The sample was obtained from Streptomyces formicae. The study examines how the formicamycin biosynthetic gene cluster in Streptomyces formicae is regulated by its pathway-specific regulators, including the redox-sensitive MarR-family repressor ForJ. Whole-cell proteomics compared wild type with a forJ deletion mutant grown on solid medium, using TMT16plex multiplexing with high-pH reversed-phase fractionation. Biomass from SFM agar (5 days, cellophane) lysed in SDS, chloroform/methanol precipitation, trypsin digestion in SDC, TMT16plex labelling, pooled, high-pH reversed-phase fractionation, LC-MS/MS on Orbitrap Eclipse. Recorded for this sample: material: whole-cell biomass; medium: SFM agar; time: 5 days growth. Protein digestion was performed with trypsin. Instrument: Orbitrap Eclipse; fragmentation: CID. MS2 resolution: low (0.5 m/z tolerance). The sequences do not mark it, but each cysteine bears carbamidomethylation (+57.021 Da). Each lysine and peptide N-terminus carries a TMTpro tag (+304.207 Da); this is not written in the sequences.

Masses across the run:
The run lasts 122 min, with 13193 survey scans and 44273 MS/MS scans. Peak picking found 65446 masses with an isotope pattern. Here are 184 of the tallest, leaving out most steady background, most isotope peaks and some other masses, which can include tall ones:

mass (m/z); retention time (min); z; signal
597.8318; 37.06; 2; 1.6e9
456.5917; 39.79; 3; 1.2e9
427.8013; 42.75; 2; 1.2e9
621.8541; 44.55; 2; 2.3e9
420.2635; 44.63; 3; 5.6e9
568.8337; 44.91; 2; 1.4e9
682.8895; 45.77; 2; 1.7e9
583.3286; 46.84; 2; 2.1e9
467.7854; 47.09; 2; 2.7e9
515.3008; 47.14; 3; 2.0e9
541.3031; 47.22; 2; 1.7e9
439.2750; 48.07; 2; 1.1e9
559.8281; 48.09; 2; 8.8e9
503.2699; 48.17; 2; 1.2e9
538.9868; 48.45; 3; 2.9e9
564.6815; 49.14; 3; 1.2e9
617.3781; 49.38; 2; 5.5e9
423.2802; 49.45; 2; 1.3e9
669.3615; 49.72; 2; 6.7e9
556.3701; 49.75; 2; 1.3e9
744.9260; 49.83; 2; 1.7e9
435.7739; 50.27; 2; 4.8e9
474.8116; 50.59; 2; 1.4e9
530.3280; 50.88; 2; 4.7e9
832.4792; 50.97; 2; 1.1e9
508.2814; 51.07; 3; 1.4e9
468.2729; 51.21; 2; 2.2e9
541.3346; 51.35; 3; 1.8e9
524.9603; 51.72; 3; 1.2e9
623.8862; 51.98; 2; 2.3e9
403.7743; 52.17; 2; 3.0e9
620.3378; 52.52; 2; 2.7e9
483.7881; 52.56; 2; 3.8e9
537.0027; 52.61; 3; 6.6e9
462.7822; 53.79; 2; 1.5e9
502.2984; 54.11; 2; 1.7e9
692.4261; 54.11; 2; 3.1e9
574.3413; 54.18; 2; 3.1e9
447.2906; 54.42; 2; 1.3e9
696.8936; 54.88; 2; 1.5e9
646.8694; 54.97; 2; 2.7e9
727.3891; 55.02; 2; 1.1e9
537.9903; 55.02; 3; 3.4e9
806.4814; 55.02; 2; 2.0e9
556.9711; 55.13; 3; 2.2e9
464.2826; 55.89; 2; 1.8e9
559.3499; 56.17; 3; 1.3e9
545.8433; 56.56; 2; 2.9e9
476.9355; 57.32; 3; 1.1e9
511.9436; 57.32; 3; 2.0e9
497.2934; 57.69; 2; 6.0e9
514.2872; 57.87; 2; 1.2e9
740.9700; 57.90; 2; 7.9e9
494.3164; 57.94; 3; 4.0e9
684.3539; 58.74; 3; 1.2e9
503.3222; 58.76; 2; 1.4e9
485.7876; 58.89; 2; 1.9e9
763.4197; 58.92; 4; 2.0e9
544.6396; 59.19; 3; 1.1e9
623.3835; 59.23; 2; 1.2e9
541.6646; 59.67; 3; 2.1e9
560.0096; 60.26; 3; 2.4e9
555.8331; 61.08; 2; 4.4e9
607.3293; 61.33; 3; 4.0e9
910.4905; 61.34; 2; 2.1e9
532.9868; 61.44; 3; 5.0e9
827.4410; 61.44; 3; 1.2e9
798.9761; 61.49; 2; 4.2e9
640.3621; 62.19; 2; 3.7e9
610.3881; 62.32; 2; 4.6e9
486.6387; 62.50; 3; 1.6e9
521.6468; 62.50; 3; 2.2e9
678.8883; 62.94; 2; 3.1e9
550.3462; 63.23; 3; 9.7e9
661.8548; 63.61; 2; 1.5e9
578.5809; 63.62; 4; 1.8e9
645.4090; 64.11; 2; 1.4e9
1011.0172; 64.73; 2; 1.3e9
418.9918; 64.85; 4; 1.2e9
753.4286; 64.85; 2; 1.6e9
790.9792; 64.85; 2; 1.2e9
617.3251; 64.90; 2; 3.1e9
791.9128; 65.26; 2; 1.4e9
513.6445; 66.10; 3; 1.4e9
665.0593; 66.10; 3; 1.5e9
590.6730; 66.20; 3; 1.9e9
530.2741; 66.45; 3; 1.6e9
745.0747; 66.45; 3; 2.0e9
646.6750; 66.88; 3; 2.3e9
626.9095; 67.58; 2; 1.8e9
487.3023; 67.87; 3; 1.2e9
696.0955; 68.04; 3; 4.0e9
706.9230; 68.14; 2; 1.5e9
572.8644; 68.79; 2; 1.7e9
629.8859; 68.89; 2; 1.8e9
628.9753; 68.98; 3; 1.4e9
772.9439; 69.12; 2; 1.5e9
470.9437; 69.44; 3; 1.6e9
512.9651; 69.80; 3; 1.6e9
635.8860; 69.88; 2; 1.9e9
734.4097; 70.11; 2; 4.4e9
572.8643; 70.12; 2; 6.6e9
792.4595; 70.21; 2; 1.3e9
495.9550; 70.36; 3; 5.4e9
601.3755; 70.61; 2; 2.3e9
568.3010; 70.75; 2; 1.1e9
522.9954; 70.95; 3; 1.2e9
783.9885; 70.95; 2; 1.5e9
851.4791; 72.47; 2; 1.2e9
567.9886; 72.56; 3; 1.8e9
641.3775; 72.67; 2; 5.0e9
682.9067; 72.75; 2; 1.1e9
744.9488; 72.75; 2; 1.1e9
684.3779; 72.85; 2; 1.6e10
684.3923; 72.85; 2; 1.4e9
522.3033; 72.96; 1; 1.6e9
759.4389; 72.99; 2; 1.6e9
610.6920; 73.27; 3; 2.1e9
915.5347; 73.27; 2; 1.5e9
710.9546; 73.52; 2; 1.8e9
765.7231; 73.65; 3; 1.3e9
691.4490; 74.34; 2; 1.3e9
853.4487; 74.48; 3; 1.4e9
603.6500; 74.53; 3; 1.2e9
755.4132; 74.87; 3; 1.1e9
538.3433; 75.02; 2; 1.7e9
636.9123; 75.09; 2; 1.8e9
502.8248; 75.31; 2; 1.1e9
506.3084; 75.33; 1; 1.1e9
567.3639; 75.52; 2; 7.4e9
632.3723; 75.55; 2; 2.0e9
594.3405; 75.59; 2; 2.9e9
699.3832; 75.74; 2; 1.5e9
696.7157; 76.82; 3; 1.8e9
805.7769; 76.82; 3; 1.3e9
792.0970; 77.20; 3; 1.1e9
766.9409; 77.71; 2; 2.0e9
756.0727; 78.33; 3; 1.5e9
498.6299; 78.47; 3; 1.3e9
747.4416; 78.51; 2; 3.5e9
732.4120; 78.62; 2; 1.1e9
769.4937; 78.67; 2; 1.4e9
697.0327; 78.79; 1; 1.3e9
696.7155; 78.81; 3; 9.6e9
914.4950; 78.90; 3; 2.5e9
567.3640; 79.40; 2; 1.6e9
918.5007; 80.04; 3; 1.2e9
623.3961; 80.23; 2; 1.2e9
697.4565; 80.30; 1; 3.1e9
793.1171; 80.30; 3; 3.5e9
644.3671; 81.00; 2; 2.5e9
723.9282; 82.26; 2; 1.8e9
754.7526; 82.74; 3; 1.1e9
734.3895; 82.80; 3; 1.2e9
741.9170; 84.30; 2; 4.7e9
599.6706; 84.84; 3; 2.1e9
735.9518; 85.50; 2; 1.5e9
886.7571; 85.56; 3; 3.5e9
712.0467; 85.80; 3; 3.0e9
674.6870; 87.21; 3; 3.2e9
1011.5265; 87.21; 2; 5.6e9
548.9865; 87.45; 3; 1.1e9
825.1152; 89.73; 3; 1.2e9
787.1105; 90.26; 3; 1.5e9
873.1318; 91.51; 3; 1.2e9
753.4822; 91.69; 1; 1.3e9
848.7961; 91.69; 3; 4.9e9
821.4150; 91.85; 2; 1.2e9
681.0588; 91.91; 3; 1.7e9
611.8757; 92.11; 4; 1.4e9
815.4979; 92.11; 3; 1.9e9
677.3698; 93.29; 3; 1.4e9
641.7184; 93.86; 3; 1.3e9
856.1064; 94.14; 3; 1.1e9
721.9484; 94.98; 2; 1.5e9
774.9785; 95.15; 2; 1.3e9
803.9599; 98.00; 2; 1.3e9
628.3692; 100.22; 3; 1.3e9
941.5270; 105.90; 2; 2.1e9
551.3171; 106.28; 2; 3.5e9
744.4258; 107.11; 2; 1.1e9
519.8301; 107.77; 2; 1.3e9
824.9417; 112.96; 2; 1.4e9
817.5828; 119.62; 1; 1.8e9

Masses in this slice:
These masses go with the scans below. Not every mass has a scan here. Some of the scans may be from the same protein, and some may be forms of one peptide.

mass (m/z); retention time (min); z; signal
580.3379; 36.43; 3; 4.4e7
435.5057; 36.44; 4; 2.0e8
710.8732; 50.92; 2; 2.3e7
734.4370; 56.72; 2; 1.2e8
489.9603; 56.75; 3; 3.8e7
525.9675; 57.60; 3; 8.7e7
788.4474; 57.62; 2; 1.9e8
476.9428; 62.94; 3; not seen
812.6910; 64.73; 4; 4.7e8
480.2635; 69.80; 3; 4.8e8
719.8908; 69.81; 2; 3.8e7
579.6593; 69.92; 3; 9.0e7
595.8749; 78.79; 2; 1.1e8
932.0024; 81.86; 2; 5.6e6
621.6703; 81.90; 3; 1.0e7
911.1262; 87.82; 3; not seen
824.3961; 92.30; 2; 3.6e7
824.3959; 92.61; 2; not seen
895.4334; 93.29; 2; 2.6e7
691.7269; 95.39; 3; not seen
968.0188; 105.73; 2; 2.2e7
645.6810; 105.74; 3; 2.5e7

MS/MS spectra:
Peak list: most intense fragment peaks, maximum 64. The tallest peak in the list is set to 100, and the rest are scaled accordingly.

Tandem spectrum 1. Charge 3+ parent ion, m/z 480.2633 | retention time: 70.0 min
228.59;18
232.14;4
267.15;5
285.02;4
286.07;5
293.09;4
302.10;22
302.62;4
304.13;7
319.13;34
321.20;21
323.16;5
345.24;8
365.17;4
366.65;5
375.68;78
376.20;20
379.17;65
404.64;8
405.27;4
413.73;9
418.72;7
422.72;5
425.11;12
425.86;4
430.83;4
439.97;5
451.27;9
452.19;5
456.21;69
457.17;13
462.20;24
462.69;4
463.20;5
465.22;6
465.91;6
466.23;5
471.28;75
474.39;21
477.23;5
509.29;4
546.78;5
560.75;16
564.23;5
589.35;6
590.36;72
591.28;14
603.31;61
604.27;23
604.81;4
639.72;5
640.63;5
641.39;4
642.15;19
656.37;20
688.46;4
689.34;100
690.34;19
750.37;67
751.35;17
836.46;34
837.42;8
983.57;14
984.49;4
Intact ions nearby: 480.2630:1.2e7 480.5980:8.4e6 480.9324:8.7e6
Call: GDLVFFHSGR [confident]
Interpreted peaks:
ion	m/z
y4^2	228.59
y2	232.14
y5^2 or y3-NH3	302.10
y3	319.13
b4^2	345.24
y6^2	375.68
b5^2	418.72
y7^2	425.11
y4	456.21
y4 iso1	457.17
parent-H2O^3	474.39
b2	477.23
b7^2	560.75
b3	590.36
b3 iso1	591.28
y5	603.31
b4	689.34
b4 iso1	690.34
y6	750.37
y6 iso1	751.35
b5	836.46
b5 iso1	837.42
b6	983.57
b6 iso1	984.49

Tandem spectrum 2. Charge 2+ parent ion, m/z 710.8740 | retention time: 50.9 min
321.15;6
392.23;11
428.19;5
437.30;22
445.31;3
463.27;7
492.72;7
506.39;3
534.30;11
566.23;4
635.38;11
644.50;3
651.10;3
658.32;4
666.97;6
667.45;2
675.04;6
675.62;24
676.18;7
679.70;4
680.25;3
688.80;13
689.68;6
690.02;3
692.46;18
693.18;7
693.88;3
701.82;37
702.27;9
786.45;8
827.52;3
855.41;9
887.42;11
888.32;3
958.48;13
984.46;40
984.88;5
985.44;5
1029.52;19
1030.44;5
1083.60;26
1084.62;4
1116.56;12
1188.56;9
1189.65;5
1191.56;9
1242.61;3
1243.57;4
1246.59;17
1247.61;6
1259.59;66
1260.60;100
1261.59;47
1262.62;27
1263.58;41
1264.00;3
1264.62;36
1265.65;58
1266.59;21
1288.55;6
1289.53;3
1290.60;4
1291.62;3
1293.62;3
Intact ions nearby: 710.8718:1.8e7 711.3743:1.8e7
Call: SAATGYEVYR [confident]
Interpreted peaks:
ion	m/z
y2-NH3	321.15
b1	392.23
y3	437.30
b2-H2O	445.31
b2	463.27
b3	534.30
y4	566.23
b4	635.38
b5	692.46
parent-H2O^2	701.82
y6	786.45
a6	827.52
b6	855.41
y7	887.42
y7 iso1	888.32
y8	958.48
b7	984.46
y9	1029.52
y9 iso1	1030.44
b8	1083.60
b8 iso1	1084.62
b9	1246.59
b9 iso1	1247.61

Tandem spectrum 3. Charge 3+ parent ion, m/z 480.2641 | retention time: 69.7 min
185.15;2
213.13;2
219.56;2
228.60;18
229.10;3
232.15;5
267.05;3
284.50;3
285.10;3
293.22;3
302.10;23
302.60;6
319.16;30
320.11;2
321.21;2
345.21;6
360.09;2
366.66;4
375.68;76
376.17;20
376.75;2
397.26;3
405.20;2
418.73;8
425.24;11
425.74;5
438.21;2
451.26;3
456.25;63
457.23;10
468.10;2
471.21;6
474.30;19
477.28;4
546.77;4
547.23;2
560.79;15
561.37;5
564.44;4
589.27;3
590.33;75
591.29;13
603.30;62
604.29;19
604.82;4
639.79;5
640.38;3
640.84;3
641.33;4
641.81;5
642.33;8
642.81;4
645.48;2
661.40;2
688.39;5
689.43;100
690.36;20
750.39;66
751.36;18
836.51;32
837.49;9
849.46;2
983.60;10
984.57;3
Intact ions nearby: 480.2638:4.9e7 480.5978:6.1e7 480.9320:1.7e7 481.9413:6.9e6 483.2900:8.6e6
Same precursor as scan 1 and at about the same time. Recurring here: that scan's y2, y3, y4, y4^2, y5, y6, y6^2 and y7^2.
Call: GDLVFFHSGR [confident]
Interpreted peaks:
ion	m/z
y4^2	228.60
y2	232.15
y5^2 or y3-NH3	302.10
y3	319.16
y6^2	375.68
b5^2	418.73
y7^2	425.24
y4-H2O	438.21
y4	456.25
y4 iso1	457.23
parent-H2O^3	474.30
b2	477.28
b7^2	560.79
b3	590.33
b3 iso1	591.29
y5	603.30
a4	661.40
b4	689.43
b4 iso1	690.36
y6	750.39
y6 iso1	751.36
b5	836.51
b5 iso1	837.49
y7	849.46
b6	983.60
b6 iso1	984.57

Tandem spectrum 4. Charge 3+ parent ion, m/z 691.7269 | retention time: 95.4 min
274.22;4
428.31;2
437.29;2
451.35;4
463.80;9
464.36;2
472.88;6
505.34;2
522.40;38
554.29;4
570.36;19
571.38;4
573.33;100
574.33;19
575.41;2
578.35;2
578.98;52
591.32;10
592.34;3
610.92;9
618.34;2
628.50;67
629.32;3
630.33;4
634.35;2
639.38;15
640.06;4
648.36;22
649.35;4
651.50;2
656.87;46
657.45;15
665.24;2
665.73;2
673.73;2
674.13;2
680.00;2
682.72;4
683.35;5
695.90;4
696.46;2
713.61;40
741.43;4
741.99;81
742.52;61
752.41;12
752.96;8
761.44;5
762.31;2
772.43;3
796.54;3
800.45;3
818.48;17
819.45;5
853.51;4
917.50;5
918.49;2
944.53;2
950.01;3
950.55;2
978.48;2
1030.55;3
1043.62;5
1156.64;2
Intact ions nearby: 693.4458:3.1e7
Call: FGPGESVEIGLLPIGGAR [fairly confident]
Interpreted peaks:
ion	m/z
y6	570.36
y6 iso1	571.38
a3	578.35
b9^2	610.92
b10^2	639.38
y7	683.35
b11^2	695.90
b12^2	752.41
y8	796.54
y9	853.51
b17^2	950.01
b7	978.48

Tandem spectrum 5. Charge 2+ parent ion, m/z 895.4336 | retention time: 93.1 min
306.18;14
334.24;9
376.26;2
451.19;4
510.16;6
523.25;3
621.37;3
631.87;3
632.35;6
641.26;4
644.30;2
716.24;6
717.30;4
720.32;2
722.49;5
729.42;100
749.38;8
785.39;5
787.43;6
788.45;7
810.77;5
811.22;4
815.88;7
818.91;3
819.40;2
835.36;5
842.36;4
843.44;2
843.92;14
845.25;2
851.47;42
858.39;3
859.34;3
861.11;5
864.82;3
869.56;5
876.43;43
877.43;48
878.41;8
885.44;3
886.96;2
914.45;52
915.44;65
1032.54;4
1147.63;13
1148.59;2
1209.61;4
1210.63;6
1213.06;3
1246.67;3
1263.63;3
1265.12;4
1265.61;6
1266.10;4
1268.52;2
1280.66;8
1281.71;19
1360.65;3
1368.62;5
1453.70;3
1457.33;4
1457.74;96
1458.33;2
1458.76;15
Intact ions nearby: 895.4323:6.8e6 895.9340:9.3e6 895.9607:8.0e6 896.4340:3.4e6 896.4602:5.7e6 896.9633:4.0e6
Call: AFDFEPPTASFDAA [leaning]
Interpreted peaks:
ion	m/z
b1	376.26
y5	510.16
b2	523.25
b4	785.39
y9-H2O	858.39
y9	876.43
b5	914.45
b8	1209.61
b9	1280.66

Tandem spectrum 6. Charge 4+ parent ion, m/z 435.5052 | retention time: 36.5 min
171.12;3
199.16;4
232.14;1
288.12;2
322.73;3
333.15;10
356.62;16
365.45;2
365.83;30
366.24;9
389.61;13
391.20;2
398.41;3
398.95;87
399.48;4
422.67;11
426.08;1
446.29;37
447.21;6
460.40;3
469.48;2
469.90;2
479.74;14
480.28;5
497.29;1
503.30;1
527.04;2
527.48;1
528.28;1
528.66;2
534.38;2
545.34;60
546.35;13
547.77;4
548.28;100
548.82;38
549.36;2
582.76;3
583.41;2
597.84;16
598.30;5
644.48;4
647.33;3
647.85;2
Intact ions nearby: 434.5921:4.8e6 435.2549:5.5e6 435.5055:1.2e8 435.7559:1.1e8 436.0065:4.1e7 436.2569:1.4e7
Call: NRPGTQHVVITGR [confident]
Interpreted peaks:
ion	m/z
y6^2	322.73
y3	333.15
b7^3	366.24
b8^3	398.95
y4	446.29
y4 iso1	447.21
b6^2	479.74
y5	545.34
y5 iso1	546.35
b7^2	548.28
y11^2	582.76
b8^2	597.84
b9^2	647.33

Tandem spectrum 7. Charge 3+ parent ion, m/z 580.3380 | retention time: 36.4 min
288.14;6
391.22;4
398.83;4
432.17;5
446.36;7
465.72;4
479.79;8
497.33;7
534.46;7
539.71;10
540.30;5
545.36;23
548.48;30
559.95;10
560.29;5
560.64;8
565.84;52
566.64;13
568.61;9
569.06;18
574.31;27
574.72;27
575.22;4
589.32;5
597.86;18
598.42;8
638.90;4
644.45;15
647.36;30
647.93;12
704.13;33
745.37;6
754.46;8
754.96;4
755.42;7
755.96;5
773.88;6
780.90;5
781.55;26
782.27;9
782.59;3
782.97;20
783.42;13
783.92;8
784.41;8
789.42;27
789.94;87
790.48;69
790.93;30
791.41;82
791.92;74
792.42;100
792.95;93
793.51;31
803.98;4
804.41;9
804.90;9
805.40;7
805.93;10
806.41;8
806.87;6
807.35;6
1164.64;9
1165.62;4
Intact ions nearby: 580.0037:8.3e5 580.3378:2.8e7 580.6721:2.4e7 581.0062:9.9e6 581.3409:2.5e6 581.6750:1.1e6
The same neutral mass as scan 6, in a different charge state and at about the same time. Recurring here: scan 6's b6^2, b7^2, b8^2, b9^2 and y5.
Call: NRPGTQHVVITGR [confident]
Interpreted peaks:
ion	m/z
b6^2	479.79
y10^2	534.46
y5	545.36
b7^2	548.48
parent-H2O^3	574.72
b8^2	597.86
y6 or a3	644.45
b9^2	647.36
b10^2	704.13
b11^2	754.46
y7	781.55
b12^2	782.97
y11	1164.64
y11 iso1	1165.62

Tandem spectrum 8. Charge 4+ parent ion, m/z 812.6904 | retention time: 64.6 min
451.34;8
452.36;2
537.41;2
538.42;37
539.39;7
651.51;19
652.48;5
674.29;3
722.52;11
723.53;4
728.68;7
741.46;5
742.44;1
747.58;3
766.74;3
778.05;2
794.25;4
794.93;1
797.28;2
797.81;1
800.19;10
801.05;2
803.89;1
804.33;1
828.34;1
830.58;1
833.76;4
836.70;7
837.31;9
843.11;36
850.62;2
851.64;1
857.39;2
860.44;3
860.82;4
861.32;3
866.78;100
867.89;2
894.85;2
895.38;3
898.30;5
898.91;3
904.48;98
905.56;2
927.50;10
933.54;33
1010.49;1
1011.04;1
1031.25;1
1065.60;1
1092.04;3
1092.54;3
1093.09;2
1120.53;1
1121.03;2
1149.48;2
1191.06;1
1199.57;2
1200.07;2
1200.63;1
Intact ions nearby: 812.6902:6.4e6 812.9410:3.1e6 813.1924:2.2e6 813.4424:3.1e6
Call: no reliable match

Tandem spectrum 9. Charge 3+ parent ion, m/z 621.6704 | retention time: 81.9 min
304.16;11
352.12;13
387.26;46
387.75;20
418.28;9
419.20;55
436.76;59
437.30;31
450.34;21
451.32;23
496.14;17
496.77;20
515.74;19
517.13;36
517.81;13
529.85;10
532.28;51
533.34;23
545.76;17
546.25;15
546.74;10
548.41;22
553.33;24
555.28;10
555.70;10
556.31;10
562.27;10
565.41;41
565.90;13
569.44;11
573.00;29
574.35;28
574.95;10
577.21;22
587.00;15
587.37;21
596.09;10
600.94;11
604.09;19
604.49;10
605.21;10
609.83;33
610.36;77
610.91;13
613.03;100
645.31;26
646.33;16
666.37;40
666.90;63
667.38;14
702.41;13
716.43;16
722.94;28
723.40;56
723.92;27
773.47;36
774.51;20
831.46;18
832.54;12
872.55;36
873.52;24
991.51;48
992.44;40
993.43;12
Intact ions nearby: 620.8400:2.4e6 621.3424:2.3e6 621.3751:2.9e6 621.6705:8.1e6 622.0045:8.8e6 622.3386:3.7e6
Call: LVGQAVCDAIIDER [confident]
Interpreted peaks:
ion	m/z
y2	304.16
b1	418.28
y3	419.20
y8^2	496.14
b7^2	517.13
y4	532.28
y4 iso1	533.34
y9^2	545.76
b8-H2O^2	565.41
b3 or b8^2	574.35
b9-H2O^2	600.94
b9^2	609.83
y5	645.31
b10^2	666.37
b4	702.41
y6	716.43
b11^2	722.94
b5	773.47
b5 iso1	774.51
y7	831.46
y7 iso1	832.54
b6	872.55
b6 iso1	873.52
y8	991.51

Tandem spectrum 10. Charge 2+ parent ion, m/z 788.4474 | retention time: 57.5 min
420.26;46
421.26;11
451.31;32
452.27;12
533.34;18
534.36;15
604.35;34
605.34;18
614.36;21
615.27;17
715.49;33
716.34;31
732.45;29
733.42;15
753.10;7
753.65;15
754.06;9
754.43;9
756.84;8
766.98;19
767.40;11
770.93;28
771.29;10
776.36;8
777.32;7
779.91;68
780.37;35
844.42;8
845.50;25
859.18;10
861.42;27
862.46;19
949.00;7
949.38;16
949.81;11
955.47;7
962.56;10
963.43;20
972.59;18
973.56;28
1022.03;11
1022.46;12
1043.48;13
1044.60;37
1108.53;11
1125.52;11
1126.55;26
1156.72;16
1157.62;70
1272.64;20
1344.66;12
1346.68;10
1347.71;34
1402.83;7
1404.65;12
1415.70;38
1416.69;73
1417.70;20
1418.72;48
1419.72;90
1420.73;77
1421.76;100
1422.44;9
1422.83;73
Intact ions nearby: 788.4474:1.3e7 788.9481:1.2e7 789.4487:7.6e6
Call: DLAQETYK [confident]
Interpreted peaks:
ion	m/z
b1	420.26
b1 iso1	421.26
y1	451.31
y1 iso1	452.27
b2	533.34
b3	604.35
b3 iso1	605.34
y2	614.36
y3	715.49
b4	732.45
b4 iso1	733.42
parent-H2O^2	779.91
parent-NH3^2	780.37
y4	844.42
b5	861.42
b5 iso1	862.46
y5-NH3	955.47
b6	962.56
y5	972.59
y6	1043.48
b7-NH3	1108.53
b7	1125.52
y7	1156.72

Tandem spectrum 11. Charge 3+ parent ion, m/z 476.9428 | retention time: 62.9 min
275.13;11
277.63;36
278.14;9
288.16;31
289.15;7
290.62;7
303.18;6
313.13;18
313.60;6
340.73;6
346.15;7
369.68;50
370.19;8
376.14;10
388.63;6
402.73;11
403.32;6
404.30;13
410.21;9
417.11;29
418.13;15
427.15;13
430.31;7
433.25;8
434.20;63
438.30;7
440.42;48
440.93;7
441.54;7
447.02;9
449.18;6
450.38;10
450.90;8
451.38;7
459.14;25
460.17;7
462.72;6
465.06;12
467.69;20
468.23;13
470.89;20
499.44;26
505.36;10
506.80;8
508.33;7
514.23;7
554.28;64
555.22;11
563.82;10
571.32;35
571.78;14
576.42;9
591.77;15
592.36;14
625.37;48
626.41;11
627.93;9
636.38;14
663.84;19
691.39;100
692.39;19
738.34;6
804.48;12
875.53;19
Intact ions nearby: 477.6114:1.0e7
Call: VTADIAHELR [confident]
Interpreted peaks:
ion	m/z
y4^2	277.63
y2	288.16
y5^2	313.13
y6^2	369.68
b5^2	402.73
b1	404.30
y3	417.11
y7^2	427.15
b6^2	438.30
y8^2	462.72
parent-H2O^3	470.89
b2	505.36
b7^2	506.80
y4	554.28
y4 iso1	555.22
b8^2	571.32
b3	576.42
y5	625.37
y5 iso1	626.41
b9^2	627.93
b4	691.39
b4 iso1	692.39
y6	738.34
b5	804.48
b6	875.53

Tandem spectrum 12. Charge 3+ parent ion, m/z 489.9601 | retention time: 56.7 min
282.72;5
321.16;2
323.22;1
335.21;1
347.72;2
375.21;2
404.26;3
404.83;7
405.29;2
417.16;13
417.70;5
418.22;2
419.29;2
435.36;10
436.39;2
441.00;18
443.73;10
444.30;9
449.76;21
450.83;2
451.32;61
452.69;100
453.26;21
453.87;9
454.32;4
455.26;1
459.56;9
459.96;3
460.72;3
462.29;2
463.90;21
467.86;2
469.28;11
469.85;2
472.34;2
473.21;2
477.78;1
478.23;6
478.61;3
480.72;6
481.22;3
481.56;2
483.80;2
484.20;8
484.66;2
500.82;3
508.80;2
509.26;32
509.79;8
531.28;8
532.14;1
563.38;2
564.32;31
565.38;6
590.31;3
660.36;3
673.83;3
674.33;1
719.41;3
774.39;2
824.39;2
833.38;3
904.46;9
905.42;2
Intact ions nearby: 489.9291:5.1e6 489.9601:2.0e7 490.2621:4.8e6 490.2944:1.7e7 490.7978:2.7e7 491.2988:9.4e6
Call: VGEENALK [confident]
Interpreted peaks:
ion	m/z
b1	404.26
b5^2	417.16
b6-H2O^2	443.73
y1	451.32
b6^2	452.69
b7^2	509.26
y2	564.32
y2 iso1	565.38
b3	590.31
b4	719.41
b5	833.38
b6	904.46
b6 iso1	905.42

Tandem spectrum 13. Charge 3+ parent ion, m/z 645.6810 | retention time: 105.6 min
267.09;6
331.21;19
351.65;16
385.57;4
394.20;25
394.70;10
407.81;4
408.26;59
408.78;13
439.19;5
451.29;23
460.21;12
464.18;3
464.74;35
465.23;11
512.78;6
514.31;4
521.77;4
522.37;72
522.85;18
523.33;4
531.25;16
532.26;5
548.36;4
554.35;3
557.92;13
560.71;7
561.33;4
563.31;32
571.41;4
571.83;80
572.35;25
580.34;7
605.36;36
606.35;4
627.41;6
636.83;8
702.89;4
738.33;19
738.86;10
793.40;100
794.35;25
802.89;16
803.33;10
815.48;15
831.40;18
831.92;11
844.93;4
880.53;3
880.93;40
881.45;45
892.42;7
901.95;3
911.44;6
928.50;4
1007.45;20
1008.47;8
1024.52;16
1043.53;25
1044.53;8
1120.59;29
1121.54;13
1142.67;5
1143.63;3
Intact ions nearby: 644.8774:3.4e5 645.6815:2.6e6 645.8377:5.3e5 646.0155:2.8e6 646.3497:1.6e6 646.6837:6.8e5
Call: WNPILDVFDAEGVR [confident]
Interpreted peaks:
ion	m/z
y3	331.21
b4^2	408.26
y4	460.21
b5^2	464.74
y5-NH3	514.31
b6^2	522.37
y5	531.25
y5 iso1	532.26
y10^2	560.71
b7^2	571.83
b2	605.36
b2 iso1	606.35
b9^2	702.89
b10^2	738.33
y7	793.40
y7 iso1	794.35
b11^2	802.89
b4	815.48
b12^2	831.40
b13^2	881.45
y8	892.42
b5-NH3	911.44
b5	928.50
y9	1007.45
y9 iso1	1008.47
b6	1043.53
b6 iso1	1044.53
y10	1120.59
y10 iso1	1121.54
b7	1142.67
b7 iso1	1143.63

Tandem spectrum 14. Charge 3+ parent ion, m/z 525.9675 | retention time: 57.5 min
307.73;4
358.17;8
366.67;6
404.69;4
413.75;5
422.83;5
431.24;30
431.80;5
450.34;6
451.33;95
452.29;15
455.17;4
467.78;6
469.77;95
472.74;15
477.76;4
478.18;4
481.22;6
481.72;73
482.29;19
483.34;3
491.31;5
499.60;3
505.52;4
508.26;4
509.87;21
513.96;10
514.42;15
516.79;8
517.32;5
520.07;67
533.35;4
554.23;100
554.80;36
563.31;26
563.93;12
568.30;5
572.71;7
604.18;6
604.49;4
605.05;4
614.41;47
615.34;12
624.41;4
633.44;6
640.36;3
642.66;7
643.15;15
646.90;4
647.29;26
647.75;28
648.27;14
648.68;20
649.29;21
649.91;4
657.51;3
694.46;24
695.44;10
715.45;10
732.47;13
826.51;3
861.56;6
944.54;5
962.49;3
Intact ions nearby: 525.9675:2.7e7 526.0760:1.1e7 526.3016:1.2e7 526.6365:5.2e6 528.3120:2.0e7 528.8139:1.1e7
Same neutral mass as scan 10, in a different charge state and at about the same time. Recurring here: scan 10's b2, b3, b4, b5, b6, y1, y2 and y3.
Call: DLAQETYK [confident]
Interpreted peaks:
ion	m/z
b5^2	431.24
y1	451.33
y1 iso1	452.29
b6-H2O^2	472.74
b6^2	481.72
parent-H2O^3	520.07
b2	533.35
b7-H2O^2	554.23
b7^2	563.31
b3	604.49
y2	614.41
y2 iso1	615.34
y3	715.45
b4	732.47
b5	861.56
b6	962.49

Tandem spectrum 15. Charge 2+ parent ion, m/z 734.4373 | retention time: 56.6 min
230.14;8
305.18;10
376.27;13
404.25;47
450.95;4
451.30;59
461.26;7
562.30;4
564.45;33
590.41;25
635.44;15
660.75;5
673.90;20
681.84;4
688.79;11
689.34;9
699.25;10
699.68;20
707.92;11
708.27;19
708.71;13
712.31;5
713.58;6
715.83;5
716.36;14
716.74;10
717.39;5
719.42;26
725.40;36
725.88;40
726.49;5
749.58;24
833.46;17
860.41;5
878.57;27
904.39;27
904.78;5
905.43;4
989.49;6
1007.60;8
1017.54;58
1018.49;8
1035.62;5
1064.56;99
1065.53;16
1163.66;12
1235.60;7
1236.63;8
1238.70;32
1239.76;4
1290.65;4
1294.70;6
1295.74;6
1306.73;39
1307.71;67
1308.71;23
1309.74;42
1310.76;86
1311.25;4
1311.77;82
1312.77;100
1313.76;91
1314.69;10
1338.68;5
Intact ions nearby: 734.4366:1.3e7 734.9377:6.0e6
Same neutral mass as scan 12, in a different charge state and at about the same time. Recurring here: that scan's b1, b3, b4, b5, b6, y1 and y2.
Call: VGEENALK [confident]
Interpreted peaks:
ion	m/z
a1	376.27
b1	404.25
y1	451.30
b2	461.26
a3	562.30
y2	564.45
b3	590.41
y3	635.44
b4	719.42
parent-H2O^2	725.88
y4	749.58
b5	833.46
y5-H2O	860.41
y5	878.57
b6	904.39
y6	1007.60
b7	1017.54
b7 iso1	1018.49
y7	1064.56
y7 iso1	1065.53

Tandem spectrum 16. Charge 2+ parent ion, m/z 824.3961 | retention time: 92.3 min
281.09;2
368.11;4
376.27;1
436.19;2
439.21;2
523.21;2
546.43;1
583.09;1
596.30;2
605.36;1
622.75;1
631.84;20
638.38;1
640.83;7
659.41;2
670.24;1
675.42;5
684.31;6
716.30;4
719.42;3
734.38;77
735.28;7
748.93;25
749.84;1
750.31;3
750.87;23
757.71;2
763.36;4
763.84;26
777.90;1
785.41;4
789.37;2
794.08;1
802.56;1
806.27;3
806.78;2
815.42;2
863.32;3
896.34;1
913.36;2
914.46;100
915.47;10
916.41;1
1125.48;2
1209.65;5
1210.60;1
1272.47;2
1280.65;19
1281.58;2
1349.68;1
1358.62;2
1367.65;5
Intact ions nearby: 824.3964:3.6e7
Call: AFDFEPPTASFD [confident]
Interpreted peaks:
ion	m/z
y2	281.09
y3	368.11
y4	439.21
y7-H2O	716.30
y7	734.38
y7 iso1	735.28
b4	785.41
parent-H2O^2	815.42
y8	863.32
b5	914.46
b5 iso1	915.47
y10	1125.48
b8	1209.65
b8 iso1	1210.60
y11	1272.47
b9	1280.65
b9 iso1	1281.58
b10-H2O	1349.68
b10	1367.65

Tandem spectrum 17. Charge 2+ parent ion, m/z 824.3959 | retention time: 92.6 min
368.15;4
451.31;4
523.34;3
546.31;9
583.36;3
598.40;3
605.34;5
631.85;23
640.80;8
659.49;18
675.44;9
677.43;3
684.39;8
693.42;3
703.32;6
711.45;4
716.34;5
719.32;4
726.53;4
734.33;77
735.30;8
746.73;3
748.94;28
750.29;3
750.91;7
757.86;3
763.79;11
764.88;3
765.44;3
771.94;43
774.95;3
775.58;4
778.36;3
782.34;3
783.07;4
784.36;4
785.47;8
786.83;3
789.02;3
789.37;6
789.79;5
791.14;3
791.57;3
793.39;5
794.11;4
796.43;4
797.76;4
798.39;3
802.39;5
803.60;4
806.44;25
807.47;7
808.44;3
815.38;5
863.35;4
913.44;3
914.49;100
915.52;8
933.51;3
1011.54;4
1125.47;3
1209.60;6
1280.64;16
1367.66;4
Same precursor as scan 16 and at about the same time. Shared peaks include scan 16's b5, b8, b9, b10, y3, y7, y8 and y10.
Call: AFDFEPPTASFD [confident]
Interpreted peaks:
ion	m/z
y3	368.15
b2	523.34
y7-H2O	716.34
y7	734.33
y7 iso1	735.30
b4	785.47
parent-H2O^2	815.38
y8	863.35
b5	914.49
b5 iso1	915.52
b6	1011.54
y10	1125.47
b8	1209.60
b9	1280.64
b10	1367.66

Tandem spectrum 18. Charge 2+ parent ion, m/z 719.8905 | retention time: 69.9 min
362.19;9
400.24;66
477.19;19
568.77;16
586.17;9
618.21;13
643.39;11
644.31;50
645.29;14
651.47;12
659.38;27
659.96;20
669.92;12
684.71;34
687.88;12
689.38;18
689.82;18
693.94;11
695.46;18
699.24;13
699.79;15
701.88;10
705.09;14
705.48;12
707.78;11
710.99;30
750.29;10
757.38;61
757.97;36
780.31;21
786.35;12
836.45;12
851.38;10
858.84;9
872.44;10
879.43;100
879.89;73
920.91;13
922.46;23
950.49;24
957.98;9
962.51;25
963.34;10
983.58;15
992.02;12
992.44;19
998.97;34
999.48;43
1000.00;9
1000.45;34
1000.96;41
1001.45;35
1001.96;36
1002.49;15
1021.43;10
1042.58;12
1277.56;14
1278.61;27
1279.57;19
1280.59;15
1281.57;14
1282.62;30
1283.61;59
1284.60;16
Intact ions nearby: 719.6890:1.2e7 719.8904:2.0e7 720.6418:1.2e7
The same neutral mass as scan 1, in a different charge state and at about the same time. The peaks in common include scan 1's b2, b4, b5, b6 and y6.
Call: GDLVFFHSGR [fairly confident]
Interpreted peaks:
ion	m/z
b1	362.19
b2	477.19
b4	689.38
parent-H2O^2	710.99
y6	750.29
b5	836.45
y8	962.51
y8 iso1	963.34
b6	983.58

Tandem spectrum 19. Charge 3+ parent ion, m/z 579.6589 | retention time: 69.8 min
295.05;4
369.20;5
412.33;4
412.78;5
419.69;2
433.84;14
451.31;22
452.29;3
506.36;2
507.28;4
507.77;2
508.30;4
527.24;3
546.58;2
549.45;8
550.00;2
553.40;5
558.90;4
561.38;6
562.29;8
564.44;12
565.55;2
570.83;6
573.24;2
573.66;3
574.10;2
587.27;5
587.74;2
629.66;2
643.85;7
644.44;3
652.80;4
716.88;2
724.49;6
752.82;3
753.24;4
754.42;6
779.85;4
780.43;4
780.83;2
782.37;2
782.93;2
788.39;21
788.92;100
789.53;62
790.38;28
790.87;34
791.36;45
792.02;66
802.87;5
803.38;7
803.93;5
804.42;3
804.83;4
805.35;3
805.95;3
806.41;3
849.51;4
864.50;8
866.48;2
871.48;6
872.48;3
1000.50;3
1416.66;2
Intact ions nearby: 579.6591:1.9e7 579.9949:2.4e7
Call: RFEEFCIK [fairly confident]
Interpreted peaks:
ion	m/z
b4^2	433.84
y1	451.31
y1 iso1	452.29
b5^2	507.28
y2	564.44
b6^2	587.27
b7^2	643.85
y3	724.49
b4	866.48
y4	871.48
y4 iso1	872.48
y5	1000.50

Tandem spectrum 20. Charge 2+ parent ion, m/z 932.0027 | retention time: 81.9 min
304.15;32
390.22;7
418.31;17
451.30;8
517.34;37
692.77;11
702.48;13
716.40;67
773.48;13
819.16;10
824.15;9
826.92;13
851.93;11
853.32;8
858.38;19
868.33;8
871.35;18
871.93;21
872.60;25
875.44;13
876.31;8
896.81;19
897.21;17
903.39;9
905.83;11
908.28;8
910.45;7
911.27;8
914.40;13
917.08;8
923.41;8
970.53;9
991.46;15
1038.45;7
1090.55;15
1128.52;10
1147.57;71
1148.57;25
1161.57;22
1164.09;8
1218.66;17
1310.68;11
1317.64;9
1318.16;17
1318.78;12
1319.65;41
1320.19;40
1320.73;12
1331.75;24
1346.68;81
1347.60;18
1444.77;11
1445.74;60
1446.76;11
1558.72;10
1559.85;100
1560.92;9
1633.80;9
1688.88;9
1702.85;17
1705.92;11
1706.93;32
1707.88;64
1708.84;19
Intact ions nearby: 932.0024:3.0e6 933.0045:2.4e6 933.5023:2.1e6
The same neutral mass as scan 9, at another charge and at about the same time. Shared peaks include scan 9's b1, b4, b5, b6, y2, y6 and y8.
Call: LVGQAVCDAIIDER [confident]
Interpreted peaks:
ion	m/z
y2	304.15
a1	390.22
b1	418.31
b2	517.34
b4	702.48
y6	716.40
b5	773.48
b6	872.60
y8	991.46
y9	1090.55
b8	1147.57
b8 iso1	1148.57
y10	1161.57
b9	1218.66
b10	1331.75
y12	1346.68
y12 iso1	1347.60
b11	1444.77
y13	1445.74
y13 iso1	1446.76
b12	1559.85
b12 iso1	1560.92
b13	1688.88

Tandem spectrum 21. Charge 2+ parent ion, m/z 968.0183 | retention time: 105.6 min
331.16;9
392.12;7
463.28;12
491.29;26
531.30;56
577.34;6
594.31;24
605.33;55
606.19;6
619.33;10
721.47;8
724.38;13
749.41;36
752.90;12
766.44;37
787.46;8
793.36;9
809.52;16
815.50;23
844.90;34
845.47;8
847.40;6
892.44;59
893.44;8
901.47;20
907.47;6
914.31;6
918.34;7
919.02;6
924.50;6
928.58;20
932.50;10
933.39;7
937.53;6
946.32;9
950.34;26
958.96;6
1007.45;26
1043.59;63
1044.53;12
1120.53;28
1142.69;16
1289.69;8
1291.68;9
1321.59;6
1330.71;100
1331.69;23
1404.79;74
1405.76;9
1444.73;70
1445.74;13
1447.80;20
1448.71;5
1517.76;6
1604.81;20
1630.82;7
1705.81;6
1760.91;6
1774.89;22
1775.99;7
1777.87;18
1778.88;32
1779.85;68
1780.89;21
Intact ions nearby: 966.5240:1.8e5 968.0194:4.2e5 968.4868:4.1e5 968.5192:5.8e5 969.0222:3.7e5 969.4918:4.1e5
The same neutral mass as scan 13, in a different charge state and at about the same time. Shared peaks include scan 13's b6, b7, y3, y5, y7, y8, y9 and y10.
Call: WNPILDVFDAEGVR [confident]
Interpreted peaks:
ion	m/z
y3	331.16
a1	463.28
b1	491.29
y5	531.30
a2	577.34
b2	605.33
b2 iso1	606.19
a4	787.46
y7	793.36
b4	815.50
y8	892.44
y8 iso1	893.44
b5	928.58
parent-H2O^2	958.96
y9	1007.45
b6	1043.59
b6 iso1	1044.53
y10	1120.53
b7	1142.69
b8	1289.69
y12	1330.71
y12 iso1	1331.69
b9	1404.79
b9 iso1	1405.76
y13	1444.73
y13 iso1	1445.74
a10	1447.80
b11	1604.81
b13	1760.91

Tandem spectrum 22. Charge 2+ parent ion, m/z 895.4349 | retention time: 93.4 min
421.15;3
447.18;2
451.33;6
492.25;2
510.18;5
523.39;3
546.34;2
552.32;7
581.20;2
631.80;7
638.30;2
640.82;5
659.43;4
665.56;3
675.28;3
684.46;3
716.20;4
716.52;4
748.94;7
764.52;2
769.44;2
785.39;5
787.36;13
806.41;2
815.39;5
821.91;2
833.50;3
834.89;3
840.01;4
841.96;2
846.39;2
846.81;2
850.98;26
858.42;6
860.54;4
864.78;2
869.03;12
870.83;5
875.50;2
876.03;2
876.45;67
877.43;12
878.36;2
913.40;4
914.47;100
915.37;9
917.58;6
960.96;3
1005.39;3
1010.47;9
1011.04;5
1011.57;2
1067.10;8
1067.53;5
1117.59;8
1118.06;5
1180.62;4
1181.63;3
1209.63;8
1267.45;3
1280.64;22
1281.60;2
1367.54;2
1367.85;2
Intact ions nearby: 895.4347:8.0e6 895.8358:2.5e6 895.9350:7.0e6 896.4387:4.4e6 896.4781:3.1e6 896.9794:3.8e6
Compared with scan 16, the neutral mass is about 142.08 Da heavier. Recurring here: scan 16's b4, b5, b8, b9 and b10. Moved by the same mass: that scan's y3 to 510.18 (y5 here), y4 to 581.20 (y6 here), y7 to 876.45 (y9 here), y8 to 1005.39 (y10 here), y10 to 1267.45 (y12 here).
Call: AFDFEPPTASFDAA [confident]
Interpreted peaks:
ion	m/z
y5-H2O	492.25
y5	510.18
b2	523.39
y6	581.20
b3	638.30
b4	785.39
y9-H2O	858.42
y9	876.45
y9 iso1	877.43
b5	914.47
b5 iso1	915.37
y10	1005.39
b8	1209.63
y12	1267.45
b9	1280.64
b9 iso1	1281.60
b10	1367.54

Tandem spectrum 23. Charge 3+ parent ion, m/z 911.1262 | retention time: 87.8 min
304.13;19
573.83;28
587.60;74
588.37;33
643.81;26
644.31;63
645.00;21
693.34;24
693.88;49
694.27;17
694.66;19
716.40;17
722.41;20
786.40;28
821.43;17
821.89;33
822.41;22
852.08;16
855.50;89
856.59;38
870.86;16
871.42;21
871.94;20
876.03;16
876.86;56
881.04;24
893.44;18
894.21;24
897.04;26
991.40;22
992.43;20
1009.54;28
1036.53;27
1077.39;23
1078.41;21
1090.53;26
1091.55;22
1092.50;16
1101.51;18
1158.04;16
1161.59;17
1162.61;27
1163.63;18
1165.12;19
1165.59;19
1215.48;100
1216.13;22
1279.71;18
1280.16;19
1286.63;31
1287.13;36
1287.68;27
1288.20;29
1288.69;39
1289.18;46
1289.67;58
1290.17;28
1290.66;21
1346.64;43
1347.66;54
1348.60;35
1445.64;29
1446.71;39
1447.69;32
Against scan 20, the neutral mass is about 868.37 Da heavier. Recurring here: scan 20's y2, y6, y8, y9, y10, y12 and y13. Moved by the same mass: that scan's b1 to 1286.63 (b8 here).
Call: CWAISNHLVGQAVCDAIIDER [confident]
Interpreted peaks:
ion	m/z
y2	304.13
b7^2	587.60
b8^2	644.31
b9^2	693.34
y6	716.40
b3	722.41
b11^2	786.40
b12^2	821.89
b13^2	871.42
y8	991.40
b6	1036.53
y9	1090.53
y9 iso1	1091.55
y10	1161.59
b8	1286.63
y11	1289.67
y12	1346.64
y13	1445.64

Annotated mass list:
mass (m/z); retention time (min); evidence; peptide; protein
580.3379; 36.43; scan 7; NRPGTQHVVITGR; Cob(I)alamin adenosyltransferase (A0A291Q5H5)
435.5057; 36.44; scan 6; NRPGTQHVVITGR; Cob(I)alamin adenosyltransferase (A0A291Q5H5)
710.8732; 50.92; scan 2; SAATGYEVYR; Ring canal kelch-like protein (A0A291Q108)
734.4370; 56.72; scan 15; VGEENALK; Cob(I)alamin adenosyltransferase (A0A291Q5H5)
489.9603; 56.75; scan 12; VGEENALK; Cob(I)alamin adenosyltransferase (A0A291Q5H5)
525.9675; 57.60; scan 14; DLAQETYK; Cob(I)alamin adenosyltransferase (A0A291Q5H5)
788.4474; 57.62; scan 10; DLAQETYK; Cob(I)alamin adenosyltransferase (A0A291Q5H5)
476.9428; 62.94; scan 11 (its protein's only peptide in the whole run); VTADIAHELR; Sensor protein CseC (A0A291QD57) (rests on one peptide)
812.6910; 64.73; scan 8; not assigned; -
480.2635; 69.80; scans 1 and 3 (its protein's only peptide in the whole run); GDLVFFHSGR; Putative NLP/P60 family protein (Putative secreted protein) (A0A291Q1J0) (rests on one peptide)
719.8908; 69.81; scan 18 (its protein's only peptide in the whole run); GDLVFFHSGR; Putative NLP/P60 family protein (Putative secreted protein) (A0A291Q1J0) (rests on one peptide)
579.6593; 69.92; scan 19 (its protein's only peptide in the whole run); RFEEFCIK; Acetoin dehydrogenase E1 component alpha-subunit (A0A291Q158) (rests on one peptide)
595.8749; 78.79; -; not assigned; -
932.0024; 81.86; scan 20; LVGQAVCDAIIDER; Inosose isomerase (A0A291QK47)
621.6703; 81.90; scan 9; LVGQAVCDAIIDER; Inosose isomerase (A0A291QK47)
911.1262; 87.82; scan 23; CWAISNHLVGQAVCDAIIDER; Inosose isomerase (A0A291QK47)
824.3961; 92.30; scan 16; AFDFEPPTASFD; Inosose isomerase (A0A291QK47)
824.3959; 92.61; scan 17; AFDFEPPTASFD; Inosose isomerase (A0A291QK47)
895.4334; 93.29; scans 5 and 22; AFDFEPPTASFDAA; Inosose isomerase (A0A291QK47)
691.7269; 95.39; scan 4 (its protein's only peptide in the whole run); FGPGESVEIGLLPIGGAR; ureAB (rests on one peptide)
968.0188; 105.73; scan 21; WNPILDVFDAEGVR; Inosose isomerase (A0A291QK47)
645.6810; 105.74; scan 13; WNPILDVFDAEGVR; Inosose isomerase (A0A291QK47)

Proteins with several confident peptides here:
- Scans 6, 7, 10, 12, 14 and 15: 3 peptides of Cob(I)alamin adenosyltransferase (KY5_1770, A0A291Q5H5). These scans cover residues 66-73, 121-128 and 155-167 of its 202 residues.
- Scans 9, 13, 16, 17, 20, 21, 22 and 23: 5 peptides of Inosose isomerase (KY5_6930, A0A291QK47). These scans cover residues 67-87, 162-175 and 316-329 of its 332 residues. Scan 5 may belong here too.